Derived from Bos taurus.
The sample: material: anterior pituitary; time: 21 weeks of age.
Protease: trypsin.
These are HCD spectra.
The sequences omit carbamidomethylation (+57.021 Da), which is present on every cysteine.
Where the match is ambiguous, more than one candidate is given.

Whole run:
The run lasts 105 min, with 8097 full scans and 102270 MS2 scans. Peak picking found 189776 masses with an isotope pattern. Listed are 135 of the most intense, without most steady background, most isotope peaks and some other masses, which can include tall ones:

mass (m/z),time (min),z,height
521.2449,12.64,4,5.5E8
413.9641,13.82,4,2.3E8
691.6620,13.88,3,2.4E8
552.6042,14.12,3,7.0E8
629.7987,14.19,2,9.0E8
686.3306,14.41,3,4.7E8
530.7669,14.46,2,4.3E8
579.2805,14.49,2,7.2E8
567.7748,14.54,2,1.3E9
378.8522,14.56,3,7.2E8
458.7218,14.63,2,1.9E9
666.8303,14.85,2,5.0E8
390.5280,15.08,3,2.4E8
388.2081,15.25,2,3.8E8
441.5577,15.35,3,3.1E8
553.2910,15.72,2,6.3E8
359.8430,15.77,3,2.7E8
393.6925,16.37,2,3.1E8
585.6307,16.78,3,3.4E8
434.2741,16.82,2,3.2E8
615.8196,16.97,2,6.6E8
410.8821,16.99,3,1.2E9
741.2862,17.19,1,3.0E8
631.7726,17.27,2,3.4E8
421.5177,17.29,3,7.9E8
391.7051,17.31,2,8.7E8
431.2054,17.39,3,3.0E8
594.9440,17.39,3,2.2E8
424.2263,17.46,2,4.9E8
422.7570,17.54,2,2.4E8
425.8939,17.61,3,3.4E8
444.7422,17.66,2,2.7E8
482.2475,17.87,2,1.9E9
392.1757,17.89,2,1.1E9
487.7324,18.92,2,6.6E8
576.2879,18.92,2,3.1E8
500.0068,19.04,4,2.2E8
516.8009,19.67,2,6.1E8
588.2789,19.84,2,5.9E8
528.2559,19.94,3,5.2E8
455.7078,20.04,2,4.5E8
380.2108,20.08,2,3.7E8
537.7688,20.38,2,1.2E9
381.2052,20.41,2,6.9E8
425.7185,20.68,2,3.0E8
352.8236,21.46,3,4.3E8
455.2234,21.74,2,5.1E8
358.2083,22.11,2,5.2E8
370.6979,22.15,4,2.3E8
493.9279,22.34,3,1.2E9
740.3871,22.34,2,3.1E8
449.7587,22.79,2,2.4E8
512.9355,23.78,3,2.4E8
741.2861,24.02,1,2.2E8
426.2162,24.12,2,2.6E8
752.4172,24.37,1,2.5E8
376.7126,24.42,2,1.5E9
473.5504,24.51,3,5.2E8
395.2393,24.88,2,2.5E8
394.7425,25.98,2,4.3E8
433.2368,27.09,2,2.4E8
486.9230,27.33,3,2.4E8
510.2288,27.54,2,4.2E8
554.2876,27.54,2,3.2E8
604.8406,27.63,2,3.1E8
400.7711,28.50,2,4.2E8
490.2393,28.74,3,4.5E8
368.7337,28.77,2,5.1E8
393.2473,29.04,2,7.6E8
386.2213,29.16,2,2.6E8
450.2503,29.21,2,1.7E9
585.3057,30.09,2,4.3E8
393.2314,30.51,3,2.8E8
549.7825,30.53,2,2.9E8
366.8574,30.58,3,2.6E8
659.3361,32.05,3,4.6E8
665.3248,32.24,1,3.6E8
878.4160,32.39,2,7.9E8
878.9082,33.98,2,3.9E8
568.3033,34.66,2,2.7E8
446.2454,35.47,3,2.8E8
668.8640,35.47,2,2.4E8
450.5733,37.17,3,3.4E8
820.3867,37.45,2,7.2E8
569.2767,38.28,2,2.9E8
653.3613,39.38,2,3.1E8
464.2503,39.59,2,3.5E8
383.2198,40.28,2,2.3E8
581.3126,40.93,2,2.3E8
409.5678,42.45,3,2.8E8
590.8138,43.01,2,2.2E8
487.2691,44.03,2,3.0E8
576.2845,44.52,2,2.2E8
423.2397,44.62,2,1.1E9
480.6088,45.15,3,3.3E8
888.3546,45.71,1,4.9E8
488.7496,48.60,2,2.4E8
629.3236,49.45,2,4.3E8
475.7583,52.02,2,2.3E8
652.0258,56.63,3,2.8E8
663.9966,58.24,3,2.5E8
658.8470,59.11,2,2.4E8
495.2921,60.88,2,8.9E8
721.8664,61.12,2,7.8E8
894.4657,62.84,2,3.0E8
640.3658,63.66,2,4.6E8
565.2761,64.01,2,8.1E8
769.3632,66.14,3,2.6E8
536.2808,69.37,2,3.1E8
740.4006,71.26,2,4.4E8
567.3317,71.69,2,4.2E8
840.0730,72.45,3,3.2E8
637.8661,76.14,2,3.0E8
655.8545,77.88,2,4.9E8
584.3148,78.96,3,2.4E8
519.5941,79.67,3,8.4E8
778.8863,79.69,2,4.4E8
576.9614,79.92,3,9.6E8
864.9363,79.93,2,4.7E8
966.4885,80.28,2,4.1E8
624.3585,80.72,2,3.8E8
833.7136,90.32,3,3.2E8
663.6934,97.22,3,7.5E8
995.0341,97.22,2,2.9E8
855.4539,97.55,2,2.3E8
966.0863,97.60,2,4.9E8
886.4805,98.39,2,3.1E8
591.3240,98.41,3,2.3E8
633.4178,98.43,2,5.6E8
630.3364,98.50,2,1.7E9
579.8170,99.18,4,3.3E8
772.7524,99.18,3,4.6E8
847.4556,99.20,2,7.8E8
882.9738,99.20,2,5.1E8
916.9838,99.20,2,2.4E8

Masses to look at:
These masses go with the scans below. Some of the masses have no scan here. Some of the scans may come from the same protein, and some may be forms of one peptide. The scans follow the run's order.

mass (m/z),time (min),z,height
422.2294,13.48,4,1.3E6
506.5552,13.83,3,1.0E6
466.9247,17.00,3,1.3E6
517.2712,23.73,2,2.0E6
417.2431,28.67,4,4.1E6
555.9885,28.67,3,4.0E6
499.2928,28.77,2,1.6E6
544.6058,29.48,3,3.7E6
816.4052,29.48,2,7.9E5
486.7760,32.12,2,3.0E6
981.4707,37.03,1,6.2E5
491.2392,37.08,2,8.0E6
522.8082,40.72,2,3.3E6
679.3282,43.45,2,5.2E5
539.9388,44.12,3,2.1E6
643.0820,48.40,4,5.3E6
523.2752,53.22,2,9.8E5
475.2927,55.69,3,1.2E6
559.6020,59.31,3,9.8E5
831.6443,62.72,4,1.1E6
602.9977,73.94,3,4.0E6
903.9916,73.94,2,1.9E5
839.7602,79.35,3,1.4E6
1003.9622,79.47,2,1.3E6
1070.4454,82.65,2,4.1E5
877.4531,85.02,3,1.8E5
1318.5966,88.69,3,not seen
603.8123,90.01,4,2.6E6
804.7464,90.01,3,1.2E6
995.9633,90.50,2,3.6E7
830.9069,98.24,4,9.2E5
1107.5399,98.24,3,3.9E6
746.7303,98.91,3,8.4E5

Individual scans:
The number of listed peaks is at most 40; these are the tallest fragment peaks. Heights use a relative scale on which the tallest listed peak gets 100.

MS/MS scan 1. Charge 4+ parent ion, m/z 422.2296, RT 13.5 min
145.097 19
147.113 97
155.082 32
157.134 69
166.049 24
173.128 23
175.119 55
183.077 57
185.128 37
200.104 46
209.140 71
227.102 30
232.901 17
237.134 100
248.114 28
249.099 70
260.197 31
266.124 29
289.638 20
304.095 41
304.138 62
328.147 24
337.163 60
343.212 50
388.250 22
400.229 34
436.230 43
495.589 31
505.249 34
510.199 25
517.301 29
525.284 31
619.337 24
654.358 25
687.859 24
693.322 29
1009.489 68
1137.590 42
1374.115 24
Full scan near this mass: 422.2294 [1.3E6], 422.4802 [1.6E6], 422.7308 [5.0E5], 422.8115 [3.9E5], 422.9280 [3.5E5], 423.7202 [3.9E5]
Proposed peptide: LAQHVKPEEHEQLK, 99%
From: Uveal autoantigen with coiled-coil domains and ankyrin repeats protein (UACA, Q8HYY4)
Peak annotations:
mz,ion
147.11,y1
157.13,a2
185.13,b2
260.20,y2
337.16,AQH internal
388.25,y3
436.23,AQHV internal
505.25,y8++
517.30,y4
654.36,y5
1009.49,y8
1137.59,y9

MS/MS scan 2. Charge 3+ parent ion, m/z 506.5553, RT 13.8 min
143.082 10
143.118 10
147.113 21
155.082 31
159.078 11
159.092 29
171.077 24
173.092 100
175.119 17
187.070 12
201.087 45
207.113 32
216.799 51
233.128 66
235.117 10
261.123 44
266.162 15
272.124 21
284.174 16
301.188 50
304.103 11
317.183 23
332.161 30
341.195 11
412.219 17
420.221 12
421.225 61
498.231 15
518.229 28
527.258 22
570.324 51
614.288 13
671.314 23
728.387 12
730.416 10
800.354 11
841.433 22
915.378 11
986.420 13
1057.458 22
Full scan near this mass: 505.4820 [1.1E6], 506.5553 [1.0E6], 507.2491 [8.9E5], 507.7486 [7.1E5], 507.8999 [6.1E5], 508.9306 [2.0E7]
Proposed peptide: AEPYAADEGSGEGHK, 99%
From: Ubiquitin carboxyl-terminal hydrolase 47 (USP47, A0A3Q1NK97)
Peak annotations:
mz,ion
147.11,y1
173.09,a2
201.09,b2
266.16,y2-H2O
284.17,y2
332.16,PYA internal
341.20,y3
518.23,PYAAD internal
527.26,y5
614.29,y6
671.31,y7
800.35,y8
915.38,y9
986.42,y10
1057.46,y11

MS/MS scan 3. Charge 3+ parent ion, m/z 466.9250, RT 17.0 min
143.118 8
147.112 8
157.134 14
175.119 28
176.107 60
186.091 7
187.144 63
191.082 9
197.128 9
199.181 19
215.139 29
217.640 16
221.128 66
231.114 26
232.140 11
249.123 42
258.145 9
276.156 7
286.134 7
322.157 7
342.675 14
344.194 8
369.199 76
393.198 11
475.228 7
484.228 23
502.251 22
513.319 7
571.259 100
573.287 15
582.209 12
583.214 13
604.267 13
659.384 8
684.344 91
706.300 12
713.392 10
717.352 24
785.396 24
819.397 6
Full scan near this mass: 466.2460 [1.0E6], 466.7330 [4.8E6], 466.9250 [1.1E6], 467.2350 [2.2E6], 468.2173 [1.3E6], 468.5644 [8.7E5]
Proposed peptide: RKLDAEIAPEEK, 90%
From: mRNA cap guanine-N(7) methyltransferase (RNMT, F1MHQ5)
Peak annotations:
mz,ion
147.11,y1
258.15,y2-H2O
276.16,y2
502.25,y4
513.32,b4
573.29,y5
713.39,b6

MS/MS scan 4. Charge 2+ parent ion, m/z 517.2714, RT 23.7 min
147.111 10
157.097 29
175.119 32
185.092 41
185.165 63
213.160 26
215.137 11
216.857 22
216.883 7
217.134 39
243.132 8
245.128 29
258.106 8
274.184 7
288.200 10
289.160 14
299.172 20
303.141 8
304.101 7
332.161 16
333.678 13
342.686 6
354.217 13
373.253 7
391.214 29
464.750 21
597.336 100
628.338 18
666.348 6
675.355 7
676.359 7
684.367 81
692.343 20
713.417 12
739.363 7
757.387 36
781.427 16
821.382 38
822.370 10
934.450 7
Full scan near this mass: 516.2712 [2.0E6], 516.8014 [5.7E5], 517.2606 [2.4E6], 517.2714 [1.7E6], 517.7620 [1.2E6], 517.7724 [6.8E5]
Proposed peptide: VLEGM(ox)DVVR, 99%
From: Peptidyl-prolyl cis-trans isomerase B (PPIB, P80311)
Peak annotations:
mz,ion
175.12,y1
185.17,a2
213.16,b2
274.18,y2
373.25,y3
628.34,y6-CH4SO
692.34,y6
757.39,y7-CH4SO
821.38,y7
934.45,y8

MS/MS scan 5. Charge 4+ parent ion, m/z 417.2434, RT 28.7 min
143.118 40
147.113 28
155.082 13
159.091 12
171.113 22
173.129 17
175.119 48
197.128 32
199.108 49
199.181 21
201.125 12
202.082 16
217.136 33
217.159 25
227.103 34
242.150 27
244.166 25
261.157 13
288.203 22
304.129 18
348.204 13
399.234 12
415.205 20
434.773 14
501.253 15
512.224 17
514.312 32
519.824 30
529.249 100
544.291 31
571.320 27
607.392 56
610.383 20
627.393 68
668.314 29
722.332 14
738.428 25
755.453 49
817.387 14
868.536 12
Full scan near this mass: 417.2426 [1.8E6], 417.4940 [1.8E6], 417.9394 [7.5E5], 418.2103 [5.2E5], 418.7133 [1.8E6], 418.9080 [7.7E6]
Proposed peptide: GRNSNVGLIQLNRPK, 99%
From: Enoyl-CoA hydratase, mitochondrial (ECHS1, Q58DM8)
Peak annotations:
mz,ion
143.12,GL-CO internal
147.11,y1
171.11,GL internal
202.08,NS internal
242.15,IQ internal
244.17,y2
415.21,b4
434.77,y7++
501.25,a5
512.22,b5-NH3
514.31,y4
519.82,y9++
529.25,b5
627.39,y5
668.31,b7-NH3
738.43,y6-NH3
755.45,y6
868.54,y7

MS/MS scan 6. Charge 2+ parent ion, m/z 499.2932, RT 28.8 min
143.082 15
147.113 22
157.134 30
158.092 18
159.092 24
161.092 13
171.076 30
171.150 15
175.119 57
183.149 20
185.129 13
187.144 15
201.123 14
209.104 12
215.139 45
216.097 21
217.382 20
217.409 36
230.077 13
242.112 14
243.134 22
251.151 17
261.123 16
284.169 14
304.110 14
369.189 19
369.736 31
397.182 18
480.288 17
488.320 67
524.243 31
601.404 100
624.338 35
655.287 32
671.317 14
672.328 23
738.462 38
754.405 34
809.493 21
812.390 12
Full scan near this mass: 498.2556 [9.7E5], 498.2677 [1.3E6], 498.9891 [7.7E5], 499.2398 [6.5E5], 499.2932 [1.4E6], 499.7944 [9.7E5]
Proposed peptide: STAHLSLIR, 99%
From: Signal recognition particle subunit SRP72 (SRP72, E1BB38)
Peak annotations:
mz,ion
158.09,y1-NH3
161.09,a2
171.08,b2-H2O
175.12,y1
242.11,b3-H2O
369.19,a4
369.74,y6++
397.18,b4
488.32,y4
601.40,y5
738.46,y6
809.49,y7

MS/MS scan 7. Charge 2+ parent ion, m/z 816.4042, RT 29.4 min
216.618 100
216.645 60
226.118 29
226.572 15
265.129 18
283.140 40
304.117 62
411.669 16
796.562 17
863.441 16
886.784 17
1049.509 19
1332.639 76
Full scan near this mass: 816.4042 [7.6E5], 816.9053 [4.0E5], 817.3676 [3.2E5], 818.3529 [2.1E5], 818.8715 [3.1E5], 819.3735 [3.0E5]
Proposed peptide: GNKPWGESGGSVESLK, 60%
From: Rab effector Noc2 (RPH3AL, Q58D79), if the peptide is right
Peak annotations:
mz,ion
283.14,b3-NH3
863.44,y9
1049.51,y11
1332.64,y13

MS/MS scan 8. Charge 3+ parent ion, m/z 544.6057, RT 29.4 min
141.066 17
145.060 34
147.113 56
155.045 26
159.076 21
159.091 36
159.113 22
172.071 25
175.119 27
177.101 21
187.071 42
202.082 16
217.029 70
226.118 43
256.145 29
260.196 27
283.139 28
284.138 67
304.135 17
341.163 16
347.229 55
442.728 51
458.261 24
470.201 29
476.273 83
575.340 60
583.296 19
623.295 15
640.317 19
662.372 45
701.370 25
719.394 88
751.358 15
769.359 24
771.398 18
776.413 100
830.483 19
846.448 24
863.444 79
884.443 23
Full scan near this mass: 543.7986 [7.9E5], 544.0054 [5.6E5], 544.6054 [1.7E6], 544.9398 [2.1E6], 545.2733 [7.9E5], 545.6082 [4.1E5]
Proposed peptide: GNKPWGESGGSVESLK, 99%
From: Rab effector Noc2 (RPH3AL, Q58D79)
Peak annotations:
mz,ion
145.06,SG internal
147.11,y1
155.05,b2-NH3
159.08,GE-CO internal
159.09,imm. W
172.07,b2
187.07,GE internal
202.08,SGG internal
256.15,PW-CO internal
260.20,y2
283.14,b3-NH3
284.14,PW internal
341.16,PWG internal
347.23,y3
458.26,y4-H2O
470.20,PWGE internal
476.27,y4
575.34,y5
583.30,b5
623.30,b6-NH3
640.32,b6
662.37,y6
701.37,y7-H2O
719.39,y7
751.36,b7-H2O
769.36,b7
776.41,y8
863.44,y9

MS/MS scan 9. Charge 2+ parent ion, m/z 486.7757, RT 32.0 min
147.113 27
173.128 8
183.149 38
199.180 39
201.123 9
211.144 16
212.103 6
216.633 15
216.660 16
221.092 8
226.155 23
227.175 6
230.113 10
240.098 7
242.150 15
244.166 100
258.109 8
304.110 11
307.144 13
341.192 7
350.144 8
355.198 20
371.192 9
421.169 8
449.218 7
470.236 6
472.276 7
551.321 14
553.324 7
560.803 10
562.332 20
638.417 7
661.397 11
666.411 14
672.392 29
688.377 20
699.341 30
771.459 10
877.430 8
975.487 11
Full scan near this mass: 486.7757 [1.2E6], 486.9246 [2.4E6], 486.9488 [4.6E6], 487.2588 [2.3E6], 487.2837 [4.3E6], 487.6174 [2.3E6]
Proposed peptide: RPLWLCK, 55%
From: Rab effector Noc2 (RPH3AL, Q58D79), if the peptide is right
Peak annotations:
mz,ion
147.11,y1
307.14,y2
553.32,b4
638.42,a5
666.41,b5
Apparently also in the isolation window: KPLPDHVSIVEPK (3+), giving b2 226.16, y2 244.17, y4 472.28, b5 551.32, y6 672.39, b6 688.38, y7 771.46

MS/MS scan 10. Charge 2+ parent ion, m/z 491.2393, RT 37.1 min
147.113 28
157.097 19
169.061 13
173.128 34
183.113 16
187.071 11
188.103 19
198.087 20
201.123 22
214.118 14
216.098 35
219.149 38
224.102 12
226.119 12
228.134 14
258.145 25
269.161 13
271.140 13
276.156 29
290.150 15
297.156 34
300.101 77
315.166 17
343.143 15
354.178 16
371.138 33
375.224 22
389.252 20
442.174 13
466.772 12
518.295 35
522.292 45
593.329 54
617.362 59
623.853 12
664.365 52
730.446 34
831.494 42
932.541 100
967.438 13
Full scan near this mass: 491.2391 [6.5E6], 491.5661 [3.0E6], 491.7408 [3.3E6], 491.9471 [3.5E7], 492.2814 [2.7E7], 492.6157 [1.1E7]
Proposed peptide: EGMAAFVEK, 99%
From: Enoyl-CoA hydratase, mitochondrial (ECHS1, Q58DM8)
Peak annotations:
mz,ion
147.11,y1
169.06,b2-H2O
187.07,b2
258.15,y2-H2O
276.16,y2
290.15,AAF internal
300.10,b3-H2O
371.14,b4-H2O
375.22,y3
442.17,b5-H2O
522.29,y4
593.33,y5
664.37,y6
Apparently also in the isolation window: AGVNTVTTLVENKK (3+), giving b3 228.13, y3 389.25, y4 518.30, y5 617.36, y6 730.45, y7 831.49, y8 932.54

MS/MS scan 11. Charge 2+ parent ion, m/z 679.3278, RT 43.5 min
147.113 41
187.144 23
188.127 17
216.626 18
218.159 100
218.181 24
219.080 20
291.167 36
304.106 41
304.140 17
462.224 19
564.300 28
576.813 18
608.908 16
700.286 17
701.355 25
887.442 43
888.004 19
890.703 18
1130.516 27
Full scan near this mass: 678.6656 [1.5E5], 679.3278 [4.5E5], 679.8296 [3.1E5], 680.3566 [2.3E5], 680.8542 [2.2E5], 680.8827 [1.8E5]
Proposed peptide: INNEWHSSVSGK, 99%
From: Aldehyde dehydrogenase 1A1 (ALDH1A1, P48644)
Peak annotations:
mz,ion
147.11,y1
291.17,y3
564.30,y6
701.36,y7
887.44,y8
1130.52,y10

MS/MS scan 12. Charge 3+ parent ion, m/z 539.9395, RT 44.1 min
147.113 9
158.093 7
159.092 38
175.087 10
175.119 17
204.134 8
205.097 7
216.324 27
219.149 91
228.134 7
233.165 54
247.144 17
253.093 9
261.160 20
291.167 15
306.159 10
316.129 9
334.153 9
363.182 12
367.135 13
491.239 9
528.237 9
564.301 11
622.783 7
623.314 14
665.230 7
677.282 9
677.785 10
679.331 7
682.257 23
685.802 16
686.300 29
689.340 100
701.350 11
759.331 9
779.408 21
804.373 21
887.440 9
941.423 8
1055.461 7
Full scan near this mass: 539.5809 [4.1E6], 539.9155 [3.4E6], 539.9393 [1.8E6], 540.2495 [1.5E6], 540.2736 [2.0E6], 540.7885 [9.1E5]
Compared with scan 11, this peptide measures about 260.16 Da heavier. Shared peaks include that scan's y1, y3, y6, y7 and y8.
Proposed peptide: IFINNEWHSSVSGK, 99%
From: Aldehyde dehydrogenase 1A1 (ALDH1A1, P48644)
Peak annotations:
mz,ion
147.11,y1
159.09,imm. W
204.13,y2
233.17,a2
261.16,b2
291.17,y3
564.30,y6
622.78,y11++
679.33,y12++
701.35,y7
887.44,y8

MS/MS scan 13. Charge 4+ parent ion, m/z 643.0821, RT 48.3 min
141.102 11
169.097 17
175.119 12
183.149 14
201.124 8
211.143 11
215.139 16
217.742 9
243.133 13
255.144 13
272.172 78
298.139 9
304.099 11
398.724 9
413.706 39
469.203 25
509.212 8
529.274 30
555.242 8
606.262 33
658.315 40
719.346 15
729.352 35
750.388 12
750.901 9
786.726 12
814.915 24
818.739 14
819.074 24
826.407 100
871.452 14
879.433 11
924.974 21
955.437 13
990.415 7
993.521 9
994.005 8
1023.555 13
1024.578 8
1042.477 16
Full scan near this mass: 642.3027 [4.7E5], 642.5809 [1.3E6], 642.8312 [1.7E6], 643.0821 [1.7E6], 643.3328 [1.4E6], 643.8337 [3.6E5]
Proposed peptide: IPGQADHPSFRPLPVEPAEQEPR at M+2, 99%
From: Rab effector Noc2 (RPH3AL, Q58D79)
Peak annotations:
mz,ion
141.10,PA-CO internal
169.10,PA internal
175.12,y1
183.15,a2
211.14,b2
255.14,y2-NH3
272.17,y2
298.14,EPA internal
413.71,y7++
469.20,PGQAD internal
529.27,y4
555.24,PAEQE internal
606.26,PGQADH internal
658.32,y5
719.35,b7
729.35,y6
750.90,y13-NH3++
818.74,y22+++
819.07,y22+++ 13C
826.41,y7
871.45,b16++
924.97,y16++
955.44,y8
993.52,y17++

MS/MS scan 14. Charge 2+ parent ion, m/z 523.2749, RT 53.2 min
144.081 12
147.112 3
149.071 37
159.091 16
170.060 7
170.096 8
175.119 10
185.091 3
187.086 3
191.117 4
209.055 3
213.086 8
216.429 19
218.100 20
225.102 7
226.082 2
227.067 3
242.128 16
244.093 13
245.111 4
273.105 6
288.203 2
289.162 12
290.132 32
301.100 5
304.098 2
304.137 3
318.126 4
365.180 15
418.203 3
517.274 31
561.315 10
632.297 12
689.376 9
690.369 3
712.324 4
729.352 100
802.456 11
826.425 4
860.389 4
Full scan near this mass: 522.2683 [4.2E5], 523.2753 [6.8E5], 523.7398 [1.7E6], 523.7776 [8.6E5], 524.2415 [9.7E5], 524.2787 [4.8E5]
Proposed peptide: DQLQSWIR, 99%
From: Torsin-1A (TOR1A, A0A3Q1MQM0)
Peak annotations:
mz,ion
159.09,imm. W
175.12,y1
226.08,b2-H2O
227.07,b2-NH3
244.09,b2
288.20,y2
561.32,y4
689.38,y5
802.46,y6

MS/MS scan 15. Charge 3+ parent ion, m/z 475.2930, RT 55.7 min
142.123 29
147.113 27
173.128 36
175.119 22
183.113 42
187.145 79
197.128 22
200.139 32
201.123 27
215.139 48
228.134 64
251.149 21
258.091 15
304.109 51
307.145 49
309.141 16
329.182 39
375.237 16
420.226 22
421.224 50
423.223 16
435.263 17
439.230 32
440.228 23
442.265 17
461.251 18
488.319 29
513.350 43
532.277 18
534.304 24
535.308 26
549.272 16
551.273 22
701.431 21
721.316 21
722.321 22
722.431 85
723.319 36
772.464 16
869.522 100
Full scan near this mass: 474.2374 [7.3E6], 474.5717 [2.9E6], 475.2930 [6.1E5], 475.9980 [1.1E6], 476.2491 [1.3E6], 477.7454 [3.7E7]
Proposed peptide: ITLNLPASTPLRK, 99%
From: Ubiquitin carboxyl-terminal hydrolase 47 (USP47, A0A3Q1NK97)
Peak annotations:
mz,ion
147.11,y1
187.15,a2
197.13,b2-H2O
200.14,y3-NH3++
215.14,b2
329.18,TLN internal
435.26,y8++
442.27,b4
513.35,y4
701.43,y6
772.46,y7
869.52,y8
Apparently also in the isolation window: SLHTLFGDELCK (3+), giving b2 201.12, y2 307.15, y3 420.23, b4 439.23, y4 549.27, y6 721.32

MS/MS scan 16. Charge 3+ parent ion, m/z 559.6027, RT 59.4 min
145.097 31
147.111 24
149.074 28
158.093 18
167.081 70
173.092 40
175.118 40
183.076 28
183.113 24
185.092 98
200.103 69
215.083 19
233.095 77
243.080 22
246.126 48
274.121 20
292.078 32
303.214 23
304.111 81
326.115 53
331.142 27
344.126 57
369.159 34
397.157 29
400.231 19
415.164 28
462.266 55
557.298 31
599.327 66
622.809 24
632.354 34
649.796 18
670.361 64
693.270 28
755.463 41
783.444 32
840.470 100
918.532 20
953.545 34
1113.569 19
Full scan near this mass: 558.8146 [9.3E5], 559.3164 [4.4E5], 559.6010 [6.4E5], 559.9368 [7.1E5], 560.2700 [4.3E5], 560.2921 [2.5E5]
Proposed peptide: EMTAMCLGLAHSLSR, 99%
From: Nucleolar protein 58 (NOP58, A0AAA9S0J8)
Peak annotations:
mz,ion
145.10,TA-CO internal
158.09,y1-NH3
173.09,TA internal
175.12,y1
233.10,a2
243.08,b2-H2O
246.13,CL-CO internal
274.12,CL internal
292.08,MC internal
331.14,CLG internal
344.13,b3-H2O
415.16,b4-H2O
462.27,y4
557.30,y10++
599.33,y5
622.81,y11++
670.36,y6
783.44,y7
840.47,y8
953.55,y9
1113.57,y10

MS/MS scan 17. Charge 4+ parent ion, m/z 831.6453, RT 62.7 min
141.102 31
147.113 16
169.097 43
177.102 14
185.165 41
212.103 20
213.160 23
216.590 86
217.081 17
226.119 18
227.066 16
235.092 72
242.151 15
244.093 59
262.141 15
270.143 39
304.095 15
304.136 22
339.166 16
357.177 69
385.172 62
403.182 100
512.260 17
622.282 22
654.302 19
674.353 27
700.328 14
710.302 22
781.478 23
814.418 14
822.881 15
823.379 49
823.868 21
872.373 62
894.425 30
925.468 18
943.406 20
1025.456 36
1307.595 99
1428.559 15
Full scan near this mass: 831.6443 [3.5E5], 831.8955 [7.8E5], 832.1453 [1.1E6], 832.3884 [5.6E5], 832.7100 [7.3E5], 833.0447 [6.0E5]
Proposed peptide: NFLHLTDKDGEQPQILLEDSSAGDDSVHDK, 60%
From: Ubiquitin carboxyl-terminal hydrolase 47 (USP47, A0A3Q1NK97), if the peptide is right
Peak annotations:
mz,ion
147.11,y1
262.14,y2
512.26,b4
700.33,y6
872.37,y8
925.47,b16++
943.41,y9

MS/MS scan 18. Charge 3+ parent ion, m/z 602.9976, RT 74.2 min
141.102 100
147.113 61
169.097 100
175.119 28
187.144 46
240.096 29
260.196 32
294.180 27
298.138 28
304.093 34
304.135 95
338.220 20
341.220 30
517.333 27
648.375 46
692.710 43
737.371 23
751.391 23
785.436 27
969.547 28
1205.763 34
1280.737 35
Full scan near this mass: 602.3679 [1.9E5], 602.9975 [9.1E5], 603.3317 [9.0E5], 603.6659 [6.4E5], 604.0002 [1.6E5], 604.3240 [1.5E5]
Proposed peptide: PAEQTPLTALHMGSLIK, 99%
From: Aldehyde dehydrogenase 1A1 (ALDH1A1, P48644)
Peak annotations:
mz,ion
141.10,a2
147.11,y1
169.10,b2
187.14,y3++
260.20,y2
298.14,b3
517.33,y5
648.38,y6
737.37,b7
785.44,y7
969.55,y9
1280.74,y12

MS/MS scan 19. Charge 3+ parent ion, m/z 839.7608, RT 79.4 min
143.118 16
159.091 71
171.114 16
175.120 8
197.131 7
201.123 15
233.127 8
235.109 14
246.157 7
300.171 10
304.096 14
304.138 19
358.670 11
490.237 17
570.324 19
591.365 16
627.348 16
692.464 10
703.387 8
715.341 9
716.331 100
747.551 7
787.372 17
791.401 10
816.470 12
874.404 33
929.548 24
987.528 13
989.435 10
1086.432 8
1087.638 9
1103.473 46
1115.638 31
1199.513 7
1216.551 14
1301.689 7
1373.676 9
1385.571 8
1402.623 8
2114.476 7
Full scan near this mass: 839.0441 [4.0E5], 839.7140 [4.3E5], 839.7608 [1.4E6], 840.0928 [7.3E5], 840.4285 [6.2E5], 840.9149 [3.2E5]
Proposed peptide: ILLHNPQLWWLNDSAPESNNR, 99%
From: Negative regulator of ubiquitin like proteins 1 (NUB1, A0ABI0NXB6)
Peak annotations:
mz,ion
159.09,imm. W
175.12,y1
300.17,LW internal
358.67,y6++
490.24,y4
591.37,b5
716.33,y6
787.37,y7
816.47,b7
874.40,y8
929.55,b8
989.44,y9
1086.43,y10-NH3
1087.64,a9
1103.47,y10
1115.64,b9
1199.51,y11-NH3
1216.55,y11
1402.62,y12

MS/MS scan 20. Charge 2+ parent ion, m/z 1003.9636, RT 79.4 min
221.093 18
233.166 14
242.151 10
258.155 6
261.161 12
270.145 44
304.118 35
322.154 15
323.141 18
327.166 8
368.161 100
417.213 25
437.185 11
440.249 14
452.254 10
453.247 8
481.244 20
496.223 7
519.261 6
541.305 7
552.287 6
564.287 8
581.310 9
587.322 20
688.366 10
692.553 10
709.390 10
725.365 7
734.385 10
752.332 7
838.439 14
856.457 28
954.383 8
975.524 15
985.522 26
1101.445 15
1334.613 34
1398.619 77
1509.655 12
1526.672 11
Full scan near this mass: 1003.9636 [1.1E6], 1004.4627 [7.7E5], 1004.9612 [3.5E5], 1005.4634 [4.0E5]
Proposed peptide: GYFIQPTVFSDVTDDM(ox)R, 99%
From: Aldehyde dehydrogenase 1A1 (ALDH1A1, P48644)
Peak annotations:
mz,ion
221.09,b2
233.17,FI-CO internal
242.15,IQ internal
258.16,y2-CH4SO
261.16,FI internal
322.15,y2
327.17,QPT internal
368.16,b3
437.19,y3
440.25,IQPT internal
453.25,a4
481.24,b4
752.33,y6
954.38,y8
1101.45,y9
1334.61,y12-CH4SO
1398.62,y12
1509.66,y13-NH3
1526.67,y13

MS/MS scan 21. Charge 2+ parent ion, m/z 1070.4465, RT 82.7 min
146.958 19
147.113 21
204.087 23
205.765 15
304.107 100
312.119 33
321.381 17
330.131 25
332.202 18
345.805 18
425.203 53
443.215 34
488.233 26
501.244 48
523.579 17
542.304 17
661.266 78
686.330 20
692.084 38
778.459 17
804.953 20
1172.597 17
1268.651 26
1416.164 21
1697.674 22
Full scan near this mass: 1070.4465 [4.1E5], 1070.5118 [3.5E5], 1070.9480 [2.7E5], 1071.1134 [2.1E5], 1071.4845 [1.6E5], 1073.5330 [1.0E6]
Proposed peptide: (ac)-ADTIFGSGCDQWVCPNDR, 60%
From: Rab effector Noc2 (RPH3AL, Q58D79), if the peptide is right
Peak annotations:
mz,ion
312.12,b3-H2O
330.13,b3
425.20,b4-H2O
443.22,b4
501.24,y4
1697.67,y14

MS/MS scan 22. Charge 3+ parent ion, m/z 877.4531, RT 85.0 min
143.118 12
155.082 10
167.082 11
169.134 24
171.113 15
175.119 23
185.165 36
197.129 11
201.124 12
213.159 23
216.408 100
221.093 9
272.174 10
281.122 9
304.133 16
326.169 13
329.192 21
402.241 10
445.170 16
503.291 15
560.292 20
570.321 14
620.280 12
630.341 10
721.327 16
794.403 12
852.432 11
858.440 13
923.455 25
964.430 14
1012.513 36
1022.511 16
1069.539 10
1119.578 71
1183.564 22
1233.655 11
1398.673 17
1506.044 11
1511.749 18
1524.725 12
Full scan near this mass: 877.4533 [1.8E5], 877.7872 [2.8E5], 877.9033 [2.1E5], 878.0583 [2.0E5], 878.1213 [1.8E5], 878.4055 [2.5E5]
Proposed peptide: LGLGDSVDLHVYEIPVEYQTVQR, 90%
From: Pyroglutamyl-peptidase I (PGPEP1, A0ABI0P0F9)
Peak annotations:
mz,ion
143.12,a2
171.11,b2
175.12,y1
326.17,PVE internal
402.24,y3
503.29,y4
560.29,y9++
794.40,y6
852.43,b9-H2O
923.46,y7
1022.51,y8
1119.58,y9
1398.67,b13
1511.75,b14

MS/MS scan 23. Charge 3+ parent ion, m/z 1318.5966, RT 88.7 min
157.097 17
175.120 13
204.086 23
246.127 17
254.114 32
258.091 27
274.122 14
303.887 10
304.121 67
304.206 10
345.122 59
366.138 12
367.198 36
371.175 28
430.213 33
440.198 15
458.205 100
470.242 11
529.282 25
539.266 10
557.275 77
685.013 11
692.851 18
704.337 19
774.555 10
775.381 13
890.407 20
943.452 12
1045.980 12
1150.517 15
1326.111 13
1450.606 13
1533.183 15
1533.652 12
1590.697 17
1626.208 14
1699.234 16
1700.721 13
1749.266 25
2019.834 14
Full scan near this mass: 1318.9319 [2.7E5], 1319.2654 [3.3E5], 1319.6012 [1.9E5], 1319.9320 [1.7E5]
Proposed peptide: SPCIVFADADLDNAVEFAHQGVFYHQGQCCIAASR, 90%
From: Aldehyde dehydrogenase 1A1 (ALDH1A1, P48644)
Peak annotations:
mz,ion
157.10,a2
175.12,y1
246.13,CI-CO internal
258.09,PC internal
274.12,CI internal
345.12,b3
371.18,PCI internal
430.21,a4
440.20,b4-H2O
458.21,b4
470.24,PCIV internal
529.28,a5
539.27,b5-H2O
557.28,b5
704.34,b6
775.38,b7
890.41,b8
943.45,b9-H2O
1150.52,y10
1450.61,y12
1699.23,y30++
1700.72,b16-NH3

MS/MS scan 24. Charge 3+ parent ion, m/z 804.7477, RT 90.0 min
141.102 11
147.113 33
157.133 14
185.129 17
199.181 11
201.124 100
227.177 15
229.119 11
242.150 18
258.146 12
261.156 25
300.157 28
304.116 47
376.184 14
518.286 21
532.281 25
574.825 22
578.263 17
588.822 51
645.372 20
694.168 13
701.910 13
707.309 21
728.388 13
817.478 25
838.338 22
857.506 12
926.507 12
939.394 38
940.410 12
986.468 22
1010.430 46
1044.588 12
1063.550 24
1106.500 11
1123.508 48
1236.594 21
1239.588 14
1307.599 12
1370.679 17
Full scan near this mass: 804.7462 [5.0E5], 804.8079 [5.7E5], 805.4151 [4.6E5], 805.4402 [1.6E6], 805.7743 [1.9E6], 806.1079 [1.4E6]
Proposed peptide: LADLIERDHLLLATMEAMN(deam)GGK, 98%
From: Aldehyde dehydrogenase 1A1 (ALDH1A1, P48644)
Peak annotations:
mz,ion
147.11,y1
157.13,a2
185.13,b2
199.18,LI-CO internal
201.12,DL-CO internal
227.18,LI internal
229.12,DL internal
261.16,y3
300.16,b3
376.18,y4
532.28,b9++
578.26,y6
588.82,b10++
645.37,b11++
701.91,b12++
707.31,y7
838.34,y8
926.51,b8
939.39,y9
1010.43,y10
1063.55,b9
1106.50,y11-NH3
1123.51,y11
1236.59,y12

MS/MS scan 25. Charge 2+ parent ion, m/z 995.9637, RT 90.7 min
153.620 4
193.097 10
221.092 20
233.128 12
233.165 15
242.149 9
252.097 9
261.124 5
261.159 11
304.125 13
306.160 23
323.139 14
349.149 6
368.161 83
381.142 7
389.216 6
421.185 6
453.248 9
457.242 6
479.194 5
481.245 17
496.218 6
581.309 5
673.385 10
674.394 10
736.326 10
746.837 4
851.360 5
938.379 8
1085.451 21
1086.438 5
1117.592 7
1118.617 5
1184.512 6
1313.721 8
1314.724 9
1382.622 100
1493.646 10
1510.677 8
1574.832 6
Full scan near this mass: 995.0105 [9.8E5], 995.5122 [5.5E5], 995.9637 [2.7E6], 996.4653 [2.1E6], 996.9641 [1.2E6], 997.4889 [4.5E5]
Relative to scan 20, the neutral mass is about 16.00 Da lighter. The peaks in common include scan 20's b2, b3 and b4. Shifted by that mass: scan 20's y2 to 306.16, y3 to 421.19, y6 to 736.33, y8 to 938.38, y9 to 1085.45.
Proposed peptide: GYFIQPTVFSDVTDDMR, 99%
From: Aldehyde dehydrogenase 1A1 (ALDH1A1, P48644)
Peak annotations:
mz,ion
193.10,a2
221.09,b2
233.17,FI-CO internal
242.15,IQ internal
261.16,FI internal
306.16,y2
368.16,b3
389.22,FIQ internal
421.19,y3
453.25,a4
481.25,b4
736.33,y6
746.84,y13-H2O++
851.36,y7
938.38,y8
1085.45,y9
1184.51,y10
1382.62,y12
1493.65,y13-NH3
1510.68,y13

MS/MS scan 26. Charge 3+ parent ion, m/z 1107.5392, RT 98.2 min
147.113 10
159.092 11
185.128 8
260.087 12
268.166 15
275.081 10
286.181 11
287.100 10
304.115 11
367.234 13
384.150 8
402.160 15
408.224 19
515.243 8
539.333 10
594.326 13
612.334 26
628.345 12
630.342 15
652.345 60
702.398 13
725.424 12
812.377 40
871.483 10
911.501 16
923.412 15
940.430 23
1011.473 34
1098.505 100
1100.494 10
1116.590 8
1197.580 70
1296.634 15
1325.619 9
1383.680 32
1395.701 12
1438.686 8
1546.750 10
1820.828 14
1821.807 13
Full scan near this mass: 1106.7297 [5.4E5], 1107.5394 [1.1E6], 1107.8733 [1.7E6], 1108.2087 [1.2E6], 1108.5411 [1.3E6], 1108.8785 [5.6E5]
Proposed peptide: AITVSSALQSGTVWVNCYSVVSAQCPFGGFK, 99%
From: Aldehyde dehydrogenase 1A1 (ALDH1A1, P48644)
Peak annotations:
mz,ion
147.11,y1
159.09,imm. W
185.13,b2
268.17,b3-H2O
275.08,NC internal
286.18,b3
367.23,b4-H2O
408.22,y4
612.33,b7-H2O
630.34,b7
652.35,y6
725.42,b8-H2O
812.38,y7
871.48,b9
923.41,y8-NH3
940.43,y8
1011.47,y9
1098.51,y10
1116.59,b12
1197.58,y11
1296.63,y12
1383.68,y13
1546.75,y14
1820.83,y16

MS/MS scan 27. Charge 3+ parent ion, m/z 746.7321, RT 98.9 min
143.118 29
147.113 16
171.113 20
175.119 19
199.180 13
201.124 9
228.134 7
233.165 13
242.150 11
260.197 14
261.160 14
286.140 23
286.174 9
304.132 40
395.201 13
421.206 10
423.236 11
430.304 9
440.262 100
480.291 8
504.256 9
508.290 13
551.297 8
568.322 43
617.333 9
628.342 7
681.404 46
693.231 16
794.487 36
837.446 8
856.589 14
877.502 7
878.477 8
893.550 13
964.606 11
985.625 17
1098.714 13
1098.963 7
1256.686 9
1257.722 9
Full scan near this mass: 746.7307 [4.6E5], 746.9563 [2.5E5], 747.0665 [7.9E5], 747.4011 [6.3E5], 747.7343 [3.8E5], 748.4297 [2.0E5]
Proposed peptide: GLDYYTGVIYEAVLLQPPAR, 99%
From: Histidine--tRNA ligase, cytoplasmic (HARS1, Q2KI84)
Peak annotations:
mz,ion
143.12,a2
171.11,b2
175.12,y1
242.15,LQ internal
286.14,b3
421.21,YTGV internal
423.24,y4-NH3
440.26,y4
551.30,y5-NH3
568.32,y5
681.40,y6
794.49,y7
893.55,y8

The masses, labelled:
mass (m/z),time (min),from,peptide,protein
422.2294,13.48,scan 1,LAQHVKPEEHEQLK,UACA
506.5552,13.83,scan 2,AEPYAADEGSGEGHK,USP47
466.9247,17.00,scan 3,RKLDAEIAPEEK,RNMT
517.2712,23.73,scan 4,VLEGM(ox)DVVR,PPIB
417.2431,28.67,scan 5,GRNSNVGLIQLNRPK,ECHS1
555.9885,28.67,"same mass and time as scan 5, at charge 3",GRNSNVGLIQLNRPK,ECHS1
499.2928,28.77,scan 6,STAHLSLIR,SRP72
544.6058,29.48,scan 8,GNKPWGESGGSVESLK,RPH3AL
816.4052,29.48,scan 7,GNKPWGESGGSVESLK (uncertain),"RPH3AL, if the peptide is right"
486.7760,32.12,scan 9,RPLWLCK (uncertain),"RPH3AL, if the peptide is right"
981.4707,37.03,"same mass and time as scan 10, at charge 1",EGMAAFVEK,ECHS1
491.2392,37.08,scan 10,EGMAAFVEK,ECHS1
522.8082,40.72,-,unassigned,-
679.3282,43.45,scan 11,INNEWHSSVSGK,ALDH1A1
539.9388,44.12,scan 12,IFINNEWHSSVSGK,ALDH1A1
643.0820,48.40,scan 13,IPGQADHPSFRPLPVEPAEQEPR at M+2,RPH3AL
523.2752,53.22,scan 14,DQLQSWIR,TOR1A
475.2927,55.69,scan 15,ITLNLPASTPLRK,USP47
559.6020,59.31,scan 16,EMTAMCLGLAHSLSR,NOP58
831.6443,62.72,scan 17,NFLHLTDKDGEQPQILLEDSSAGDDSVHDK (uncertain),"USP47, if the peptide is right"
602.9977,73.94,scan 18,PAEQTPLTALHMGSLIK,ALDH1A1
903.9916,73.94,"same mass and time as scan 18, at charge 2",PAEQTPLTALHMGSLIK,ALDH1A1
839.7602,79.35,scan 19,ILLHNPQLWWLNDSAPESNNR,NUB1
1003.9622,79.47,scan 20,GYFIQPTVFSDVTDDM(ox)R,ALDH1A1
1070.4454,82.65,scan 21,(ac)-ADTIFGSGCDQWVCPNDR (uncertain),"RPH3AL, if the peptide is right"
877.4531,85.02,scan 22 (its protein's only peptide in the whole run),LGLGDSVDLHVYEIPVEYQTVQR,PGPEP1 (rests on one peptide)
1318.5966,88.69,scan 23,SPCIVFADADLDNAVEFAHQGVFYHQGQCCIAASR,ALDH1A1
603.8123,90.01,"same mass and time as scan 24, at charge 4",LADLIERDHLLLATMEAMN(deam)GGK,ALDH1A1
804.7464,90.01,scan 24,LADLIERDHLLLATMEAMN(deam)GGK,ALDH1A1
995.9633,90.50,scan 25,GYFIQPTVFSDVTDDMR,ALDH1A1
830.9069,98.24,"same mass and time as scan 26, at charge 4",AITVSSALQSGTVWVNCYSVVSAQCPFGGFK,ALDH1A1
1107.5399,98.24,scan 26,AITVSSALQSGTVWVNCYSVVSAQCPFGGFK,ALDH1A1
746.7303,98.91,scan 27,GLDYYTGVIYEAVLLQPPAR,HARS1

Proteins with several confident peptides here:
- Scans 2 and 15: 2 peptides of Ubiquitin carboxyl-terminal hydrolase 47 (USP47, A0A3Q1NK97). These scans cover residues 60-72 and 1036-1050 of its 1375 residues. Scan 17 may belong here too.
- Scans 5 and 10: 2 peptides of Enoyl-CoA hydratase, mitochondrial (ECHS1, Q58DM8). These scans cover residues 42-56 and 274-282 of its 290 residues.
- Scans 8 and 13: 2 peptides of Rab effector Noc2 (RPH3AL, Q58D79). These scans cover residues 168-190 and 235-250 of its 292 residues. Scans 7, 9 and 21 may belong here too.
- Scans 11, 12, 18, 20, 23, 24, 25 and 26: 7 peptides of Aldehyde dehydrogenase 1A1 (ALDH1A1, P48644). These scans cover residues 23-36, 92-113, 194-210, 274-308, 379-395 and 440-470 of its 501 residues.